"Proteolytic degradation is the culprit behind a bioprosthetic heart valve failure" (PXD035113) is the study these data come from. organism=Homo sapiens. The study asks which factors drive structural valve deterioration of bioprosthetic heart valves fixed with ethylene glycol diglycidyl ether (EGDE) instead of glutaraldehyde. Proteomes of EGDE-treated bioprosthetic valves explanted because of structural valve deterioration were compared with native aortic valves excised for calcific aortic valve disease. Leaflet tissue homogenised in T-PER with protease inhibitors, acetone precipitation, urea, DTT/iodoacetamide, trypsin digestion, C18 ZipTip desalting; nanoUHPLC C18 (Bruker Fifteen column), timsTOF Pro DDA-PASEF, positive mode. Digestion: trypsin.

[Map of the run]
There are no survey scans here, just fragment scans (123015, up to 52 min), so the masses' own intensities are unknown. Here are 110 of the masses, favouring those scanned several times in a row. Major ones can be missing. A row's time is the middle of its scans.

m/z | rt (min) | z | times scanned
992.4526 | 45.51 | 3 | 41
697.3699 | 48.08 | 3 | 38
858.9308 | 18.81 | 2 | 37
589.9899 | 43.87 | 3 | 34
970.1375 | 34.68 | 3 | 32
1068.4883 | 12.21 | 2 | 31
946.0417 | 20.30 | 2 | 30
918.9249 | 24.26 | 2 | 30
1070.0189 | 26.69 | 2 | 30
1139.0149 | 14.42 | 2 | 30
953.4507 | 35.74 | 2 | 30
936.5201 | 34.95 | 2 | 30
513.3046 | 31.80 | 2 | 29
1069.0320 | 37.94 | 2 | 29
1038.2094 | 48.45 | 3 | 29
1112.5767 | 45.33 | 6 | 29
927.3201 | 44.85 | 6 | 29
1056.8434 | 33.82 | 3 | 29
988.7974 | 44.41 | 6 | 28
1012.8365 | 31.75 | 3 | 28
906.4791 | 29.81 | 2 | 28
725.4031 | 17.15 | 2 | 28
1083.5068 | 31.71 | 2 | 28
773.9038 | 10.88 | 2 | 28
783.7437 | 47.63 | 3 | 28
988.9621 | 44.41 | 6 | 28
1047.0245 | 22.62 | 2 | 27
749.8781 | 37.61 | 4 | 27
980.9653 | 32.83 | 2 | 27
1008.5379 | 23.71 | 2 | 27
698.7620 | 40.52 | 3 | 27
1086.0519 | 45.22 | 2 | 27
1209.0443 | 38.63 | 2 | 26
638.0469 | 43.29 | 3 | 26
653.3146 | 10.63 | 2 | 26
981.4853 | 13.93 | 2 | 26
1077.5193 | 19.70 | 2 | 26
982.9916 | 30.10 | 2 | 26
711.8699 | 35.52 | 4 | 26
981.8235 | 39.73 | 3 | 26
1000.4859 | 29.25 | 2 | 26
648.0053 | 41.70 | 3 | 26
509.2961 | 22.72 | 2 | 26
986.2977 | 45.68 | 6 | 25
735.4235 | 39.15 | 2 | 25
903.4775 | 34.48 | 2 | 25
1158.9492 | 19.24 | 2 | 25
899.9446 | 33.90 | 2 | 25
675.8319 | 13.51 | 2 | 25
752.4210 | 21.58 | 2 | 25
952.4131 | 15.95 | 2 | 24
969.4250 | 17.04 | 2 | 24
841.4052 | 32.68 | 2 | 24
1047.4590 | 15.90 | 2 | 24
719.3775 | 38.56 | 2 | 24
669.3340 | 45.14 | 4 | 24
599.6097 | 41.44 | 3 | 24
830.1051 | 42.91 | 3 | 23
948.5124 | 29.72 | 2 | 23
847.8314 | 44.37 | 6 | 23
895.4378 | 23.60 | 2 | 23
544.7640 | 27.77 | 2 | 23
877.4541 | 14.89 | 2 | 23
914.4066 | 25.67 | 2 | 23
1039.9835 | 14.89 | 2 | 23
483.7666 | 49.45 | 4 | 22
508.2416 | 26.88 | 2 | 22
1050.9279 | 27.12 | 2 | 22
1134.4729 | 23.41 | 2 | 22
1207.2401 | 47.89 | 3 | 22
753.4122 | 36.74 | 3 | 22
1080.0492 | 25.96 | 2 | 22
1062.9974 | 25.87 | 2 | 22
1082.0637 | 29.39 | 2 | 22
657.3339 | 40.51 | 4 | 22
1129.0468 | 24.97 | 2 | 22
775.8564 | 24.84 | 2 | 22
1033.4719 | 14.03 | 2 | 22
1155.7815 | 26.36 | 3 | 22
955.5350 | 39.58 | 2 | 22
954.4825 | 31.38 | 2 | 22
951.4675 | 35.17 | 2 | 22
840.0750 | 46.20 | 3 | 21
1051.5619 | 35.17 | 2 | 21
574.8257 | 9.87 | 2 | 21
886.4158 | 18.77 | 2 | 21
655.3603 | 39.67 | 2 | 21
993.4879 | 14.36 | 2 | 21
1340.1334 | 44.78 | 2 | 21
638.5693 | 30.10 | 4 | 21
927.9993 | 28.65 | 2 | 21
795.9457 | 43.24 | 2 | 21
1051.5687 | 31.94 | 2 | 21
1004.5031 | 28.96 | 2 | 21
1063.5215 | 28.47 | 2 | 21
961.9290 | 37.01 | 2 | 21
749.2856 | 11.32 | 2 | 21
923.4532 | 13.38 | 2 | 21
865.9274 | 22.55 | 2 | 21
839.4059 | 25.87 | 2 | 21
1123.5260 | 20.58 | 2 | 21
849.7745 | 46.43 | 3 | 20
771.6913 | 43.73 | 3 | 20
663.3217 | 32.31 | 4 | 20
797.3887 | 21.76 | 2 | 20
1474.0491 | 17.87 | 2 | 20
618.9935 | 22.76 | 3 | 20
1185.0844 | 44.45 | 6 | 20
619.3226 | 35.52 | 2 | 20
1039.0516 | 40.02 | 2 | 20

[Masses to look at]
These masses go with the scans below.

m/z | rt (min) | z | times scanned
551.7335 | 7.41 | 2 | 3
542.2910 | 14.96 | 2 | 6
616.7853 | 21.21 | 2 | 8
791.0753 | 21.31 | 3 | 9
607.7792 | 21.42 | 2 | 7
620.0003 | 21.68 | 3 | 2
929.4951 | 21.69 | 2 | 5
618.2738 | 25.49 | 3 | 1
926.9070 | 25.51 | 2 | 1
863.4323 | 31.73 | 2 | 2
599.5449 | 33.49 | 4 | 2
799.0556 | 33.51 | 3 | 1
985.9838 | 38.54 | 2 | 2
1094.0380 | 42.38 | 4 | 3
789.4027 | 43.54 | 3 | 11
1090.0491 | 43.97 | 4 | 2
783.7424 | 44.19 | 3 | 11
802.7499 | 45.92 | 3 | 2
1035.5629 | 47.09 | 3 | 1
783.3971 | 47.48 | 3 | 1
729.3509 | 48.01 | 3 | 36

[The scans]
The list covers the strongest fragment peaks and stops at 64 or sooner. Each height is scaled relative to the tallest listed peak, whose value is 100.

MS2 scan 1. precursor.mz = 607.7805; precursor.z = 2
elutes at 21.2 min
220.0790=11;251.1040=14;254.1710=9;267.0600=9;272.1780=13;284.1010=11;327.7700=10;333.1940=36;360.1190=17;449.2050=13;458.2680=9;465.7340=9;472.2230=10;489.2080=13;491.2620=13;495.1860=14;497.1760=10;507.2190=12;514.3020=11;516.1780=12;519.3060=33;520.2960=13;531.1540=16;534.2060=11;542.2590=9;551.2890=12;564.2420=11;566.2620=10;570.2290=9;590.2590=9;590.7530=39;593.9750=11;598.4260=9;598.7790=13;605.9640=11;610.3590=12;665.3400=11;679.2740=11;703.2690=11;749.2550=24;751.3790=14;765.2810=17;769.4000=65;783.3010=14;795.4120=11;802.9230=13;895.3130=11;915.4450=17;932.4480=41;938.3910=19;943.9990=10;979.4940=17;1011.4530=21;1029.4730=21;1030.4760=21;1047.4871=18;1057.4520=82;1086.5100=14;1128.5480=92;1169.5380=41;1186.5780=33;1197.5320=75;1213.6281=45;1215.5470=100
Peak labels: 333.1940 = y2; 769.4000 = y6; 932.4480 = y7; 1029.4730 = y8; 783.3010 = b7; 665.3400 = y5-17; 751.3790 = y6-18; 915.4450 = y7-17; 1011.4530 = y8-18; 516.1780 = b5-17; 765.2810 = b7-18; 598.7790 = precursor-18^2+; 1030.4760 = y8 13C
Match: NAD(-h2o)YSYSVWK
Match confidence: 0.85

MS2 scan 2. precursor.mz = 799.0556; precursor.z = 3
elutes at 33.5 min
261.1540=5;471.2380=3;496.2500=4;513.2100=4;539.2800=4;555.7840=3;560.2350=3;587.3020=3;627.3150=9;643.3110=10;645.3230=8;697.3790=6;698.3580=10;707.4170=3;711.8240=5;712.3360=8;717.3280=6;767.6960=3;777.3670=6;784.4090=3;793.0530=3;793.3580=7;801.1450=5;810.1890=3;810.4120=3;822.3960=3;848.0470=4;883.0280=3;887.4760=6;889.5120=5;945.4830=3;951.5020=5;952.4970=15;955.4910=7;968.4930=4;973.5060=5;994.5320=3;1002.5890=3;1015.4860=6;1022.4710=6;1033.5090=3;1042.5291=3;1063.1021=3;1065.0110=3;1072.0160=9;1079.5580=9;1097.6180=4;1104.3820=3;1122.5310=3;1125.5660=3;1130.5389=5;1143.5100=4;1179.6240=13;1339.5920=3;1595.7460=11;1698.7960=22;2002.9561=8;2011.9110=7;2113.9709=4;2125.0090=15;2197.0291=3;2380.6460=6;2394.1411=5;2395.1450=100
Peak labels: 697.3790 = y6; 973.5060 = y8; 555.7840 = y9^2+; 1122.5310 = b9; 711.8240 = b11^2+; 793.3580 = b12^2+; 1698.7960 = b13; 1015.4860 = b16^2+; 1072.0160 = b17^2+; 955.4910 = y8-18; 2011.9110 = b16-18; 2125.0090 = b17-18; 793.0530 = precursor-18^3+; 2395.1450 = precursor
Match: FFTREPQDTYHYLPFSLPH
Match confidence: 0.90

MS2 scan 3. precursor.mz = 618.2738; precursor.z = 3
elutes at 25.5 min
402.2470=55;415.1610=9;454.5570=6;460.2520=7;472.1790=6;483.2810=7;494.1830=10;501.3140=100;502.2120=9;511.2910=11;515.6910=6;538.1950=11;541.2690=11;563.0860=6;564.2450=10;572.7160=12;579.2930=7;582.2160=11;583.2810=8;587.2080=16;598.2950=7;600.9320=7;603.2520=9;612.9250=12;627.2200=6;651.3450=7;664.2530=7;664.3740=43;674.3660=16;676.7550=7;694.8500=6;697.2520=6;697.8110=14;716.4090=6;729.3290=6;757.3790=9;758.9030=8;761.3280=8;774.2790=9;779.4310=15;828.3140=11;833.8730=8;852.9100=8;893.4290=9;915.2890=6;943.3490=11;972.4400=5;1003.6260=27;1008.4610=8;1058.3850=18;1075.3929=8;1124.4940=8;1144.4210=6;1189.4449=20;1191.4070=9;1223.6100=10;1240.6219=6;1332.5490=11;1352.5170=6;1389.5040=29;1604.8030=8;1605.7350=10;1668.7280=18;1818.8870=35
Peak labels: 402.2470 = y3; 501.3140 = y4; 664.3740 = y5; 1008.4610 = y8; 833.8730 = y13^2+; 494.1830 = b3; 1075.3929 = b8; 538.1950 = b8^2+; 1189.4449 = b9; 1352.5170 = b10; 676.7550 = b10^2+
Match: WFC(cam)HVDDDNYVNLR
Match confidence: 0.99

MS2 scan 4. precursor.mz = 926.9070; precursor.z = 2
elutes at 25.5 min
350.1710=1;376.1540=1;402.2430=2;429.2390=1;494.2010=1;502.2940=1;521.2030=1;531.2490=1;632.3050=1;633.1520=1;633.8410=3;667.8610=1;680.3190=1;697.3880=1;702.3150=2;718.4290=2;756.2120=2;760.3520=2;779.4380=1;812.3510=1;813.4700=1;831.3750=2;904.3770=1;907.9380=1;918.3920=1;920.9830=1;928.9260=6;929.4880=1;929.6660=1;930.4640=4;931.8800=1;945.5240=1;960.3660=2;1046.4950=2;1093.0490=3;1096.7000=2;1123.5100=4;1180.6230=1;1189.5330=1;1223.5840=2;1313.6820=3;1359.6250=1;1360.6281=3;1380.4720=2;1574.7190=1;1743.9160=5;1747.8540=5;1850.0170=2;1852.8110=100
Peak labels: 402.2430 = y3; 1123.5100 = y9; 1359.6250 = y11; 680.3190 = y11^2+; 960.3660 = b7; 918.3920 = precursor-17^2+; 1852.8110 = precursor
Match: WFC(cam)HVDDDNYVNLR
Match confidence: 0.90

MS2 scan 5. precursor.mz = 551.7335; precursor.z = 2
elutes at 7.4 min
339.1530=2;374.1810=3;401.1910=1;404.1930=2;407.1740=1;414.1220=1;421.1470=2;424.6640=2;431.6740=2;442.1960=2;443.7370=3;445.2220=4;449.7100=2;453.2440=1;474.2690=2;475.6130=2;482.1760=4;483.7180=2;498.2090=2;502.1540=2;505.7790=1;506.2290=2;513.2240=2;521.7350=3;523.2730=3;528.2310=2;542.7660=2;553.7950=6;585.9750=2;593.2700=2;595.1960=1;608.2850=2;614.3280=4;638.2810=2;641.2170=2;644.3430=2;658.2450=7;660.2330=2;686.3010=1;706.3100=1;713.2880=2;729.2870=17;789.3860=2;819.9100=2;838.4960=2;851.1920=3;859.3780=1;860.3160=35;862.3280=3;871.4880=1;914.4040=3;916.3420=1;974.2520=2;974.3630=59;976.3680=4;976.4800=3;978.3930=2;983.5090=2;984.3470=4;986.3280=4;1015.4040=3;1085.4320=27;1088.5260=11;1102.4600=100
Peak labels: 498.2090 = y3; 658.2450 = y4; 729.2870 = y5; 860.3160 = y6; 974.3630 = y7; 374.1810 = b3; 445.2220 = b4; 641.2170 = y4-17; 1102.4600 = precursor
Match: KNMAC(cam)YC(cam)R
Match confidence: 0.99

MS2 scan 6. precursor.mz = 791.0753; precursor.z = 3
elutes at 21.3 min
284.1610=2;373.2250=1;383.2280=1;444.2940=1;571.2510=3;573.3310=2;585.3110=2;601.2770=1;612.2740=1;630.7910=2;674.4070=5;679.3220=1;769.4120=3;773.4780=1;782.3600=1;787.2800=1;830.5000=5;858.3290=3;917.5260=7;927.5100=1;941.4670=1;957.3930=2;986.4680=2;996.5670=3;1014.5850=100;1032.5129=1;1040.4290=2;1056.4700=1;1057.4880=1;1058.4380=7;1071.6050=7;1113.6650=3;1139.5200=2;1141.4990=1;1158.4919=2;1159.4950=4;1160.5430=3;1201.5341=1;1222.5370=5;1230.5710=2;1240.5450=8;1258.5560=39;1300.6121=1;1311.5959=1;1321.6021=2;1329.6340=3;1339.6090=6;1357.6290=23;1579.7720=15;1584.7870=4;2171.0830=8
Peak labels: 573.3310 = y5; 1014.5850 = y9; 1113.6650 = y10; 1258.5560 = b12; 1357.6290 = b13; 679.3220 = b13^2+; 1584.7870 = b15; 996.5670 = y9-18; 1240.5450 = b12-18; 1339.6090 = b13-18; 1230.5710 = a12
Match: AEGFFGMYRGAAVNLTLVTPEK
Match confidence: 0.60

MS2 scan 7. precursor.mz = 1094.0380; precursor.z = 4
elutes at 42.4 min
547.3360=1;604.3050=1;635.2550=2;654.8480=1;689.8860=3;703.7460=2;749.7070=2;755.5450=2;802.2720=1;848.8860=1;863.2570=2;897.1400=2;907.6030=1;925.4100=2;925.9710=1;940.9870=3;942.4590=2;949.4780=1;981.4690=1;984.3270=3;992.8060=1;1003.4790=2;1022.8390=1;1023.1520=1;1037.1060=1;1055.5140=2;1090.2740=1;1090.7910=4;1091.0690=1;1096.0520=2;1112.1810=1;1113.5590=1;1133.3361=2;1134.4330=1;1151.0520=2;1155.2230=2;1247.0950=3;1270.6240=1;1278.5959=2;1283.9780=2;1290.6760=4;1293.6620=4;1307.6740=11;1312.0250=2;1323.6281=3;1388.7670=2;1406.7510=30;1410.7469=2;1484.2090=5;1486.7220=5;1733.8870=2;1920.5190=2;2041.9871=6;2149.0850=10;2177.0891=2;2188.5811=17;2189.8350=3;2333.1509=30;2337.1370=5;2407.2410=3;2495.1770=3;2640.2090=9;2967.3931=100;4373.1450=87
Peak labels: 981.4690 = y9; 1323.6281 = y12; 942.4590 = y17^2+; 2149.0850 = y20; 2333.1509 = y22; 1247.0950 = y23^2+; 2640.2090 = y24; 2967.3931 = y27; 1484.2090 = y27^2+; 1022.8390 = y28^3+; 1307.6740 = b11; 1406.7510 = b12; 1733.8870 = b15; 940.9870 = b16^2+; 949.4780 = b25^3+; 1388.7670 = b12-18; 4373.1450 = precursor
Match: LLEPHC(cam)FPLSLVPTEFC(cam)PSPPALKDGFVQDEGTM(ox)FPVGK
Match confidence: 0.90

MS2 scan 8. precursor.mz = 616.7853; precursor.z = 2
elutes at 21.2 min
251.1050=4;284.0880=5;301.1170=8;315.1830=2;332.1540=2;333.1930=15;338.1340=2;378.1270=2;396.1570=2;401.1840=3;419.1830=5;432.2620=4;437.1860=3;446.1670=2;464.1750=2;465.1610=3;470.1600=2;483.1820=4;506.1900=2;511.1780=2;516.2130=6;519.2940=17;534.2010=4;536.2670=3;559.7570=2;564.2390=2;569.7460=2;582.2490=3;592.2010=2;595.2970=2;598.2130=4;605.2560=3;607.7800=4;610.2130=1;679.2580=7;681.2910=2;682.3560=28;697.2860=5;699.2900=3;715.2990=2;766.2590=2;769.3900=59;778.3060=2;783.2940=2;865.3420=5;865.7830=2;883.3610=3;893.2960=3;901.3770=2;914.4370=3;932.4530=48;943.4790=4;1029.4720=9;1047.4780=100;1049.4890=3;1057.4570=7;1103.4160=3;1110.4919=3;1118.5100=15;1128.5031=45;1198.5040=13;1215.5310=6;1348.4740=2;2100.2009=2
Compared with scan 1, the neutral mass is about 18.01 Da heavier. Recurring here: that scan's y2, y6 and y7. Moved by the same mass: scan 1's y8 to 1047.4780.
Peak labels: 333.1930 = y2; 432.2620 = y3; 519.2940 = y4; 682.3560 = y5; 769.3900 = y6; 932.4530 = y7; 1047.4780 = y8; 1118.5100 = y9; 559.7570 = y9^2+; 301.1170 = b3; 464.1750 = b4; 315.1830 = y2-18; 914.4370 = y7-18; 1029.4720 = y8-18; 284.0880 = b3-17; 446.1670 = b4-18; 783.2940 = b7-18; 607.7800 = precursor-18^2+; 251.1050 = int(YS); 338.1340 = int(SYS)
Match: NADYSYSVWK
Match confidence: 0.99

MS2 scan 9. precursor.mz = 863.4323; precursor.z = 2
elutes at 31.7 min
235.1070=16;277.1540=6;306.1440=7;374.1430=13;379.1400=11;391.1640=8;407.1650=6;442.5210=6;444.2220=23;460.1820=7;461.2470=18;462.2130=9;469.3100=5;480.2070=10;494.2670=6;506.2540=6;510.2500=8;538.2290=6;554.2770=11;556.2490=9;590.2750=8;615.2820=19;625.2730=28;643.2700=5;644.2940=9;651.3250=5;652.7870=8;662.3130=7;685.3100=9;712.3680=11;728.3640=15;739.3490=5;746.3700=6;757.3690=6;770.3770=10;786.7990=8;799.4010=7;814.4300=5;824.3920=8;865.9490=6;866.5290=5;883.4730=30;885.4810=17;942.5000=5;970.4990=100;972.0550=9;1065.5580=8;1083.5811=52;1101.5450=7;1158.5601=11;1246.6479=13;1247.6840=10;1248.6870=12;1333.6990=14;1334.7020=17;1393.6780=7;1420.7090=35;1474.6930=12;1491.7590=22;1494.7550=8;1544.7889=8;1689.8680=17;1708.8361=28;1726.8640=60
Peak labels: 461.2470 = y3; 770.3770 = y6; 883.4730 = y7; 970.4990 = y8; 1083.5811 = y9; 1246.6479 = y10; 1333.6990 = y11; 1420.7090 = y12; 1491.7590 = y13; 746.3700 = y13^2+; 235.1070 = b2; 306.1440 = b3; 480.2070 = b5; 643.2700 = b6; 1393.6780 = b13; 444.2220 = y3-17; 554.2770 = y4-18; 651.3250 = y5-18; 1065.5580 = y9-18; 1474.6930 = y13-17; 1544.7889 = y14-18; 625.2730 = b6-18; 277.1540 = int(YL); 1334.7020 = y11 13C
Match: YAASSYLSLTPE(-h2o)QWK
Match confidence: 0.75
Next best: YAASSYLSLT(-h2o)PEQWK [0.15]

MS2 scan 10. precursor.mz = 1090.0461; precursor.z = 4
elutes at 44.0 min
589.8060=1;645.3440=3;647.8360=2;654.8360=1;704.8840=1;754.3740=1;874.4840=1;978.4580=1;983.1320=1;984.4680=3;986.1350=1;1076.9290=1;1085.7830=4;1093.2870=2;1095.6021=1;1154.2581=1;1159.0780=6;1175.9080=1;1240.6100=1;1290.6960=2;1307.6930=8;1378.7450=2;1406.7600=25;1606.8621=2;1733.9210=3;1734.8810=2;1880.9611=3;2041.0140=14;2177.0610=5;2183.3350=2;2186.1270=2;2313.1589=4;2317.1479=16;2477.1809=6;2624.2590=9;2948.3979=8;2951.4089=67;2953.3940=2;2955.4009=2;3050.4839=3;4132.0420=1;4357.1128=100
Against scan 7, this peptide measures about 15.97 Da lighter. Recurring here: that scan's b11, b12 and b15. Moved by the same mass: scan 7's y22 to 2317.1479, y24 to 2624.2590, y27 to 2951.4089.
Peak labels: 2317.1479 = y22; 1159.0780 = y22^2+; 2477.1809 = y23; 2624.2590 = y24; 2951.4089 = y27; 984.4680 = y27^3+; 1154.2581 = y32^3+; 1307.6930 = b11; 1406.7600 = b12; 1733.9210 = b15; 1880.9611 = b16; 2041.0140 = b17; 3050.4839 = b27; 645.3440 = b11-18^2+; 1085.7830 = precursor-17^4+
Match: LLEPHC(cam)FPLSLVPTEFC(cam)PSPPALKDGFVQDEGTMFPVGK
Match confidence: 0.60

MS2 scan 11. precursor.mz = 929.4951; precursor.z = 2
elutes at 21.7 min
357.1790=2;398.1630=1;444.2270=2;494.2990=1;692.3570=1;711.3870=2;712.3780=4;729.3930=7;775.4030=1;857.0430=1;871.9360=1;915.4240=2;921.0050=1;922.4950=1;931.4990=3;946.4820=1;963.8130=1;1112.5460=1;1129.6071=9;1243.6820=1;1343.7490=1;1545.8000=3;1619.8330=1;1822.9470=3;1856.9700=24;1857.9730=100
Peak labels: 1129.6071 = y10; 1343.7490 = y12; 444.2270 = b3; 729.3930 = b6; 711.3870 = b6-18; 712.3780 = b6-17
Match: WKEATIPGHLNSYTIK
Match confidence: 0.60

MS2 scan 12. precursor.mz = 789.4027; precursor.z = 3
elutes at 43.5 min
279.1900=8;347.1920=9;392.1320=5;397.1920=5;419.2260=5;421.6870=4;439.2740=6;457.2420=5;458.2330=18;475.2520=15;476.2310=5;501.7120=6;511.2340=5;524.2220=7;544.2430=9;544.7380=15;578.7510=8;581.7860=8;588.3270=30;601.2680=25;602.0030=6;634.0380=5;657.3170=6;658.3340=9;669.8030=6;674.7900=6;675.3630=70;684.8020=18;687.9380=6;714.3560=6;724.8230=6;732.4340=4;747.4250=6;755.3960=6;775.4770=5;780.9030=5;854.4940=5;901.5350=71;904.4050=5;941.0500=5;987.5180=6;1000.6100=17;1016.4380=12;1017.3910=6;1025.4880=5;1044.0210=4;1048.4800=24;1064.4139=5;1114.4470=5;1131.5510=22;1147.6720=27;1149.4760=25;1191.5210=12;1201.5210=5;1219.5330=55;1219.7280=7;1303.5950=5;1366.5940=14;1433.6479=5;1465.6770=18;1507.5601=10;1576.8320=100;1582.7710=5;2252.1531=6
Peak labels: 347.1920 = y3; 475.2520 = y4; 588.3270 = y5; 675.3630 = y6; 901.5350 = y8; 1000.6100 = y9; 1147.6720 = y10; 601.2680 = b5; 524.2220 = b9^2+; 1219.5330 = b11; 1366.5940 = b12; 1465.6770 = b13; 457.2420 = y4-18; 458.2330 = y4-17; 658.3340 = y6-17; 1201.5210 = b11-18; 674.7900 = b12-18^2+; 724.8230 = b13-17^2+; 419.2260 = int(TAFV)
Match: N(deam)NNEKDM(ox)ALTAFVLISLQEAK
Match confidence: 0.65
Next best: NN(deam)NEKDM(ox)ALTAFVLISLQEAK [0.15]; NNN(deam)EKDM(ox)ALTAFVLISLQEAK [0.05]

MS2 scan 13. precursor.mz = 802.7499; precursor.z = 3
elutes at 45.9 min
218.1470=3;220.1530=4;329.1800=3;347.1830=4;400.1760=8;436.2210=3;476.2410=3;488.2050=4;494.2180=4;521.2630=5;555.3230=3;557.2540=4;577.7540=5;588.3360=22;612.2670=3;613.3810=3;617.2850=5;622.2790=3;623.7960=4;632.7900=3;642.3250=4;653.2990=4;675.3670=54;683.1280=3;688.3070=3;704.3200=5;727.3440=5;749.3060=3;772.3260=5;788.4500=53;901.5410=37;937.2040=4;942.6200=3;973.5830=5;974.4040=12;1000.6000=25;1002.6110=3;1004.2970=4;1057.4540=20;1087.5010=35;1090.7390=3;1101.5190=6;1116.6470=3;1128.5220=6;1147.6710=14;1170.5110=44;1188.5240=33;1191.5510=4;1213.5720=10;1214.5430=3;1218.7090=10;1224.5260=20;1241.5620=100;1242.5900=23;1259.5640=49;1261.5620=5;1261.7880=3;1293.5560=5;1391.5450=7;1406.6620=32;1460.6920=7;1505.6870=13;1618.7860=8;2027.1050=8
Peak labels: 218.1470 = y2; 588.3360 = y5; 675.3670 = y6; 788.4500 = y7; 901.5410 = y8; 1000.6000 = y9; 1147.6710 = y10; 1218.7090 = y11; 772.3260 = b6; 974.4040 = b8; 1087.5010 = b9; 1188.5240 = b10; 1259.5640 = b11; 1406.6620 = b12; 1505.6870 = b13; 1618.7860 = b14; 329.1800 = y3-18; 1170.5110 = b10-18; 1241.5620 = b11-18
Match: (cam)-NNNEKDMALTAFVLISLQEAK
Match confidence: 0.60
Next best: NNNEK(cam)DMALTAFVLISLQEAK [0.05]

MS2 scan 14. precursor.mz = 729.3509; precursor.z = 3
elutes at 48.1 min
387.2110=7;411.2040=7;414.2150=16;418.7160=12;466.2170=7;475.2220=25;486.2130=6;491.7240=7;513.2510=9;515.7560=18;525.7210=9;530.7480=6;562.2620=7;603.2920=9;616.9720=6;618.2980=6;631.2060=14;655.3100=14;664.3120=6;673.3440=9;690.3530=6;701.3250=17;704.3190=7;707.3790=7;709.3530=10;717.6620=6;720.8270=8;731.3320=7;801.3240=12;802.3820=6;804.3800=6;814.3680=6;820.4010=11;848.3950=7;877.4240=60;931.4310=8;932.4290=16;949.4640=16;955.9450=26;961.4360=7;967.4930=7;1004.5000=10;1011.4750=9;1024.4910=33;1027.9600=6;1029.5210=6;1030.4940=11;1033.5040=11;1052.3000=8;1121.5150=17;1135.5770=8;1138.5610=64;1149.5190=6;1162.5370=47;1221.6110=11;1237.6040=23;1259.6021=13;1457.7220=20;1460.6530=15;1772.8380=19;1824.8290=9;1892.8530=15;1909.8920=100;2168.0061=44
Peak labels: 820.4010 = y7; 877.4240 = y8; 1024.4910 = y9; 1237.6040 = y11; 1772.8380 = y16; 1909.8920 = y17; 414.2150 = b3; 701.3250 = b6; 848.3950 = b7; 475.2220 = b8^2+; 1162.5370 = b10; 655.3100 = b11^2+; 802.3820 = y7-18; 1121.5150 = y10-17; 1892.8530 = y17-17; 1027.9600 = y18-18^2+; 931.4310 = b8-18; 466.2170 = b8-18^2+; 1030.4940 = b9-18; 515.7560 = b9-18^2+; 1011.4750 = b18-18^2+
Match: LYHSEAFTVNFGDTEEAKK
Match confidence: 0.90

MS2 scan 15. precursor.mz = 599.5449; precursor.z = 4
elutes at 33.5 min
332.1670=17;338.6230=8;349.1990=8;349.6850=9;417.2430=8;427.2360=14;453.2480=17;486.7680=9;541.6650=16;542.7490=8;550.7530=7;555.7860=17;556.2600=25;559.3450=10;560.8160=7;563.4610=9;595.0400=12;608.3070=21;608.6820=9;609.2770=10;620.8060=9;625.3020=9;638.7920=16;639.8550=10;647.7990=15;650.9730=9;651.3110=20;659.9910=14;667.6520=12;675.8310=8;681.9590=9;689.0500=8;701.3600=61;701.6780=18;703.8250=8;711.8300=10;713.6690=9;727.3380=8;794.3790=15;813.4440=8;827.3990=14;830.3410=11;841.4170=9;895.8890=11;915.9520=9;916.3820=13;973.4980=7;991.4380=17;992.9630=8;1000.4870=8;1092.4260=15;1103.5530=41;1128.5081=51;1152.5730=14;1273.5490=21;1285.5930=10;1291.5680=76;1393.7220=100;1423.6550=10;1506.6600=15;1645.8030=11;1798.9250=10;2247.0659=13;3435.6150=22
Peak labels: nothing assigned
Match: no reliable match

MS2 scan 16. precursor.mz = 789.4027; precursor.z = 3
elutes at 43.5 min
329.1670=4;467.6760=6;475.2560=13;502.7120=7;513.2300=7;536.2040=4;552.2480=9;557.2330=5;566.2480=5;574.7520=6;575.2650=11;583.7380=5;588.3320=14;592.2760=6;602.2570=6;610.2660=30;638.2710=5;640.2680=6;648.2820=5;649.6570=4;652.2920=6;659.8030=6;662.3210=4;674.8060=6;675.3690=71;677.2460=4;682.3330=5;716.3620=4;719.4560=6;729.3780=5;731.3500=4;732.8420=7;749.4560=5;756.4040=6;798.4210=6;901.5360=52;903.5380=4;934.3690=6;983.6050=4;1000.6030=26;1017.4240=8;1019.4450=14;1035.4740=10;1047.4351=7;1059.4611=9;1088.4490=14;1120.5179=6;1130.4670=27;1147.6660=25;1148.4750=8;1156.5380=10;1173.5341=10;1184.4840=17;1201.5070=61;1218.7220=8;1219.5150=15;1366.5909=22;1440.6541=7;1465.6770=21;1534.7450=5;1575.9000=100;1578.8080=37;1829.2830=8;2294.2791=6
Peak labels: 475.2560 = y4; 588.3320 = y5; 675.3690 = y6; 901.5360 = y8; 1000.6030 = y9; 1147.6660 = y10; 1218.7220 = y11; 934.3690 = b8; 467.6760 = b8^2+; 1047.4351 = b9; 1148.4750 = b10; 574.7520 = b10^2+; 1219.5150 = b11; 610.2660 = b11^2+; 1366.5909 = b12; 1465.6770 = b13; 1130.4670 = b10-18; 1201.5070 = b11-18; 674.8060 = b12-18^2+; 1019.4450 = a9
Match: N(deam)NNEKDM(ox)ALTAFVLISLQEAK
Match confidence: 0.65
Next best: NN(deam)NEKDM(ox)ALTAFVLISLQEAK [0.15]; NNN(deam)EKDM(ox)ALTAFVLISLQEAK [0.05]

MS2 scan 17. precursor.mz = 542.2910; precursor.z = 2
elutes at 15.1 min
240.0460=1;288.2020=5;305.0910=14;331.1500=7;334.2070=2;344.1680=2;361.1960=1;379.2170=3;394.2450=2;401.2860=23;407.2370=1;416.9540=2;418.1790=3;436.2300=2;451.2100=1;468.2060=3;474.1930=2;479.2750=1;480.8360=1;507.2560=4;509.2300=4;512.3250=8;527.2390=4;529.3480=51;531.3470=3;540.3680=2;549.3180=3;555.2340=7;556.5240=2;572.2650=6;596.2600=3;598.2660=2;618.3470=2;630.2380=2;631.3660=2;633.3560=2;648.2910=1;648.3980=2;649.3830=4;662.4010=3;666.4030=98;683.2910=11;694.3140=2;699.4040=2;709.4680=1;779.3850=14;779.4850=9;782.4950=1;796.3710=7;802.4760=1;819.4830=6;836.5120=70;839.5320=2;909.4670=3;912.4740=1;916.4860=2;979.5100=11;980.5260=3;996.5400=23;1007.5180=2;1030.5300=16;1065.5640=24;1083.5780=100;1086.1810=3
Peak labels: 288.2020 = y2; 401.2860 = y3; 529.3480 = y4; 666.4030 = y5; 779.4850 = y6; 836.5120 = y7; 996.5400 = y8; 305.0910 = b3; 418.1790 = b4; 555.2340 = b5; 683.2910 = b6; 796.3710 = b7; 909.4670 = b8; 512.3250 = y4-17; 649.3830 = y5-17; 819.4830 = y7-17; 979.5100 = y8-17; 527.2390 = a5; 1083.5780 = precursor; 436.2300 = int(GLHQ)
Match: SC(cam)GLHQLLR
Match confidence: 0.99

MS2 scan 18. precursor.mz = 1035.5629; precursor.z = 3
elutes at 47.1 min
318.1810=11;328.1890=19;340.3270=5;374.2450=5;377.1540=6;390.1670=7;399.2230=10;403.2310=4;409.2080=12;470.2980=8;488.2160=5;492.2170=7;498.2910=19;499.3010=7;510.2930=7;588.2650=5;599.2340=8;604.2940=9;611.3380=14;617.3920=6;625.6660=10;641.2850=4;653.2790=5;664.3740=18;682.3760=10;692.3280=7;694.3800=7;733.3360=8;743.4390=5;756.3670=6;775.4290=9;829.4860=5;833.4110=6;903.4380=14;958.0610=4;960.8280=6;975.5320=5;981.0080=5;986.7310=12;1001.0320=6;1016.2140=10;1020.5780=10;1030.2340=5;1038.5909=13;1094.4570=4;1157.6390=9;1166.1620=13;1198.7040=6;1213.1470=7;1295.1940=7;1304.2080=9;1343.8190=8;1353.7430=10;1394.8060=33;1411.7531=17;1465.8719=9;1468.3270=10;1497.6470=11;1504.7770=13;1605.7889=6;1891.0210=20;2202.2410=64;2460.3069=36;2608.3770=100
Peak labels: 775.4290 = y7; 1343.8190 = y12; 958.0610 = y19^2+; 2202.2410 = y22; 2460.3069 = y24; 1304.2080 = y25^2+; 1353.7430 = y26^2+; 399.2230 = b4; 498.2910 = b5; 903.4380 = b8; 1198.7040 = y11-17; 1157.6390 = y23-17^2+; 1295.1940 = y25-18^2+; 470.2980 = a5
Match: AVLDVFEEGTEASAATAVKITLLSALVETR
Match confidence: 0.90

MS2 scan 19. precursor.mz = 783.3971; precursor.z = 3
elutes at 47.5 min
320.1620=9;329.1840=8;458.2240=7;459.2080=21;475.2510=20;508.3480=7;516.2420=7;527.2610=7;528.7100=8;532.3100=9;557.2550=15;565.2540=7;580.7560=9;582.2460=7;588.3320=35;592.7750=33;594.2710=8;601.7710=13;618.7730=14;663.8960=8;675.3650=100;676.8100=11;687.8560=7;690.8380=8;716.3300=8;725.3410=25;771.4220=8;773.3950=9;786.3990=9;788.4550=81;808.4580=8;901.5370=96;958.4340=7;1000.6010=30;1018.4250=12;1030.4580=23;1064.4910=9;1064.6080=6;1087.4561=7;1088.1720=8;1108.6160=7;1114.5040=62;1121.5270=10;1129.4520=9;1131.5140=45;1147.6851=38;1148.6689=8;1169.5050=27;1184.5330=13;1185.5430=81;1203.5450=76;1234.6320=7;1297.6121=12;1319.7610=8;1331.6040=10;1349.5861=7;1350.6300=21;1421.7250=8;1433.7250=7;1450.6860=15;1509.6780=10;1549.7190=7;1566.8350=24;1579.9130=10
Peak labels: nothing assigned
Match: no peptide assigned

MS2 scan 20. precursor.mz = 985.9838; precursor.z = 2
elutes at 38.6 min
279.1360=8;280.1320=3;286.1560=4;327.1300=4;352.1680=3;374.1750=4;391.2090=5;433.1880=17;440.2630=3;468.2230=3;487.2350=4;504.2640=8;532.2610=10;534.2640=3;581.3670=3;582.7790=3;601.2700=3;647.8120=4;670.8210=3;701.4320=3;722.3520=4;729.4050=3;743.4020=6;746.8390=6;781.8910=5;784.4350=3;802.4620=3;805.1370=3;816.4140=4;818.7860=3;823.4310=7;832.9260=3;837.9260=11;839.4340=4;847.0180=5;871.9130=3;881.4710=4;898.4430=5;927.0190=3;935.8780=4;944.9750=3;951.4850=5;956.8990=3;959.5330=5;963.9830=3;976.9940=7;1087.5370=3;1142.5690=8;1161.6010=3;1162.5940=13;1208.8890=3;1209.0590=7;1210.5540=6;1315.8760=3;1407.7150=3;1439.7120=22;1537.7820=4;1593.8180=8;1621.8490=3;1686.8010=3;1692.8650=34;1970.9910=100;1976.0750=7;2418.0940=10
Peak labels: nothing assigned
Match: not identified

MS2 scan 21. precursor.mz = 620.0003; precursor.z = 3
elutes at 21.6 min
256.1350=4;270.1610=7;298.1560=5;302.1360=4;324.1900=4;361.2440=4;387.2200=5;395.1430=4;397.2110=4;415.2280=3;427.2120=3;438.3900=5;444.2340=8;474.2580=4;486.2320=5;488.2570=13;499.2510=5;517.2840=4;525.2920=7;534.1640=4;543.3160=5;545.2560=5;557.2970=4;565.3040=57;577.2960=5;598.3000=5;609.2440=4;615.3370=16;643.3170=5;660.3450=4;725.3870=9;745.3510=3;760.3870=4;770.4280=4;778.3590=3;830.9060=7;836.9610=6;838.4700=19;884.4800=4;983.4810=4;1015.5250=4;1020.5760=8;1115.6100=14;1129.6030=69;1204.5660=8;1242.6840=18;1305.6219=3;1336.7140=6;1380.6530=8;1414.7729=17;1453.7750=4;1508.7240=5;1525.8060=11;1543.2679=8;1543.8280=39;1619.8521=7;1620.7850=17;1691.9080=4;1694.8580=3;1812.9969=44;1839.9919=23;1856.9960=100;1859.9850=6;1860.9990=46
Peak labels: 361.2440 = y3; 725.3870 = y6; 838.4700 = y7; 1129.6030 = y10; 565.3040 = y10^2+; 1242.6840 = y11; 1414.7729 = y13; 1543.8280 = y14; 1015.5250 = y9-17; 1525.8060 = y14-18; 298.1560 = b2-17; 598.3000 = b5-18; 1115.6100 = b10-18; 615.3370 = b11-18^2+; 1694.8580 = b15-17; 302.1360 = int(EAT)
Match: WKEATIPGHLNSYTIK
Match confidence: 0.99

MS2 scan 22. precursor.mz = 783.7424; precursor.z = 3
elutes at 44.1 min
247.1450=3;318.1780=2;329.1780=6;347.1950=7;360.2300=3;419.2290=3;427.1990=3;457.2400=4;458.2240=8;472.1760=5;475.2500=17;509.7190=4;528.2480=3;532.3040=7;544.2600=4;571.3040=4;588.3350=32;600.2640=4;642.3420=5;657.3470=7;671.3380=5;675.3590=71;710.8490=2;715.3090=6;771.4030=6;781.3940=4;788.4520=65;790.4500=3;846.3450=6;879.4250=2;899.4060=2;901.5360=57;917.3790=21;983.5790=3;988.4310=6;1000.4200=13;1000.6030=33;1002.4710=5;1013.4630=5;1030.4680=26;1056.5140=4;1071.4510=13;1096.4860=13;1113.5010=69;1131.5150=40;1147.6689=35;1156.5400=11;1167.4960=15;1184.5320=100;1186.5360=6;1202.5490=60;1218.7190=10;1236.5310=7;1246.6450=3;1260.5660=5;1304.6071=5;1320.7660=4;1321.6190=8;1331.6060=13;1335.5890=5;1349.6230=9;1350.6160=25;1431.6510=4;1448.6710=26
Peak labels: 347.1950 = y3; 475.2500 = y4; 588.3350 = y5; 675.3590 = y6; 788.4520 = y7; 901.5360 = y8; 1000.6030 = y9; 1147.6689 = y10; 1218.7190 = y11; 472.1760 = b4; 600.2640 = b5; 715.3090 = b6; 846.3450 = b7; 917.3790 = b8; 1030.4680 = b9; 1131.5150 = b10; 1202.5490 = b11; 1349.6230 = b12; 1448.6710 = b13; 781.3940 = b14^2+; 329.1780 = y3-18; 457.2400 = y4-18; 458.2240 = y4-17; 571.3040 = y5-17; 657.3470 = y6-18; 983.5790 = y9-17; 1113.5010 = b10-18; 1184.5320 = b11-18; 1331.6060 = b12-18; 1431.6510 = b13-17; 1002.4710 = a9; 1321.6190 = a12; 247.1450 = int(FV); 360.2300 = int(FVL); 419.2290 = int(TAFV)
Match: NNNEKDMALTAFVLISLQEAK
Match confidence: 0.99

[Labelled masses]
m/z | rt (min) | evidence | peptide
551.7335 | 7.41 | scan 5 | KNMAC(cam)YC(cam)R
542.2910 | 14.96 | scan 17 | SC(cam)GLHQLLR
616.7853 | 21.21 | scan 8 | NADYSYSVWK
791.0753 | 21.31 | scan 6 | AEGFFGMYRGAAVNLTLVTPEK (uncertain)
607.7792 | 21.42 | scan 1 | NAD(-h2o)YSYSVWK
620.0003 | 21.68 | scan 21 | WKEATIPGHLNSYTIK
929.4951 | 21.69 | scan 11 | WKEATIPGHLNSYTIK (uncertain)
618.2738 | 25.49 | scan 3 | WFC(cam)HVDDDNYVNLR
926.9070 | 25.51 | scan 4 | WFC(cam)HVDDDNYVNLR
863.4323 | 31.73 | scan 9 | YAASSYLSLTPE(-h2o)QWK (site uncertain)
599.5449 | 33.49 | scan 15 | unknown
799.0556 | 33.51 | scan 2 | FFTREPQDTYHYLPFSLPH
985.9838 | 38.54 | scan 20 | unknown
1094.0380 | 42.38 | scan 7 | LLEPHC(cam)FPLSLVPTEFC(cam)PSPPALKDGFVQDEGTM(ox)FPVGK
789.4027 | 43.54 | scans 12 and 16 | N(deam)NNEKDM(ox)ALTAFVLISLQEAK (site uncertain)
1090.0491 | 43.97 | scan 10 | LLEPHC(cam)FPLSLVPTEFC(cam)PSPPALKDGFVQDEGTMFPVGK (uncertain)
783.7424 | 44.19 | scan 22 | NNNEKDMALTAFVLISLQEAK
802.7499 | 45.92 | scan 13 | (cam)-NNNEKDMALTAFVLISLQEAK (uncertain)
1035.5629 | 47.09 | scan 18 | AVLDVFEEGTEASAATAVKITLLSALVETR
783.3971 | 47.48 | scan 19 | unknown
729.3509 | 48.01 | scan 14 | LYHSEAFTVNFGDTEEAKK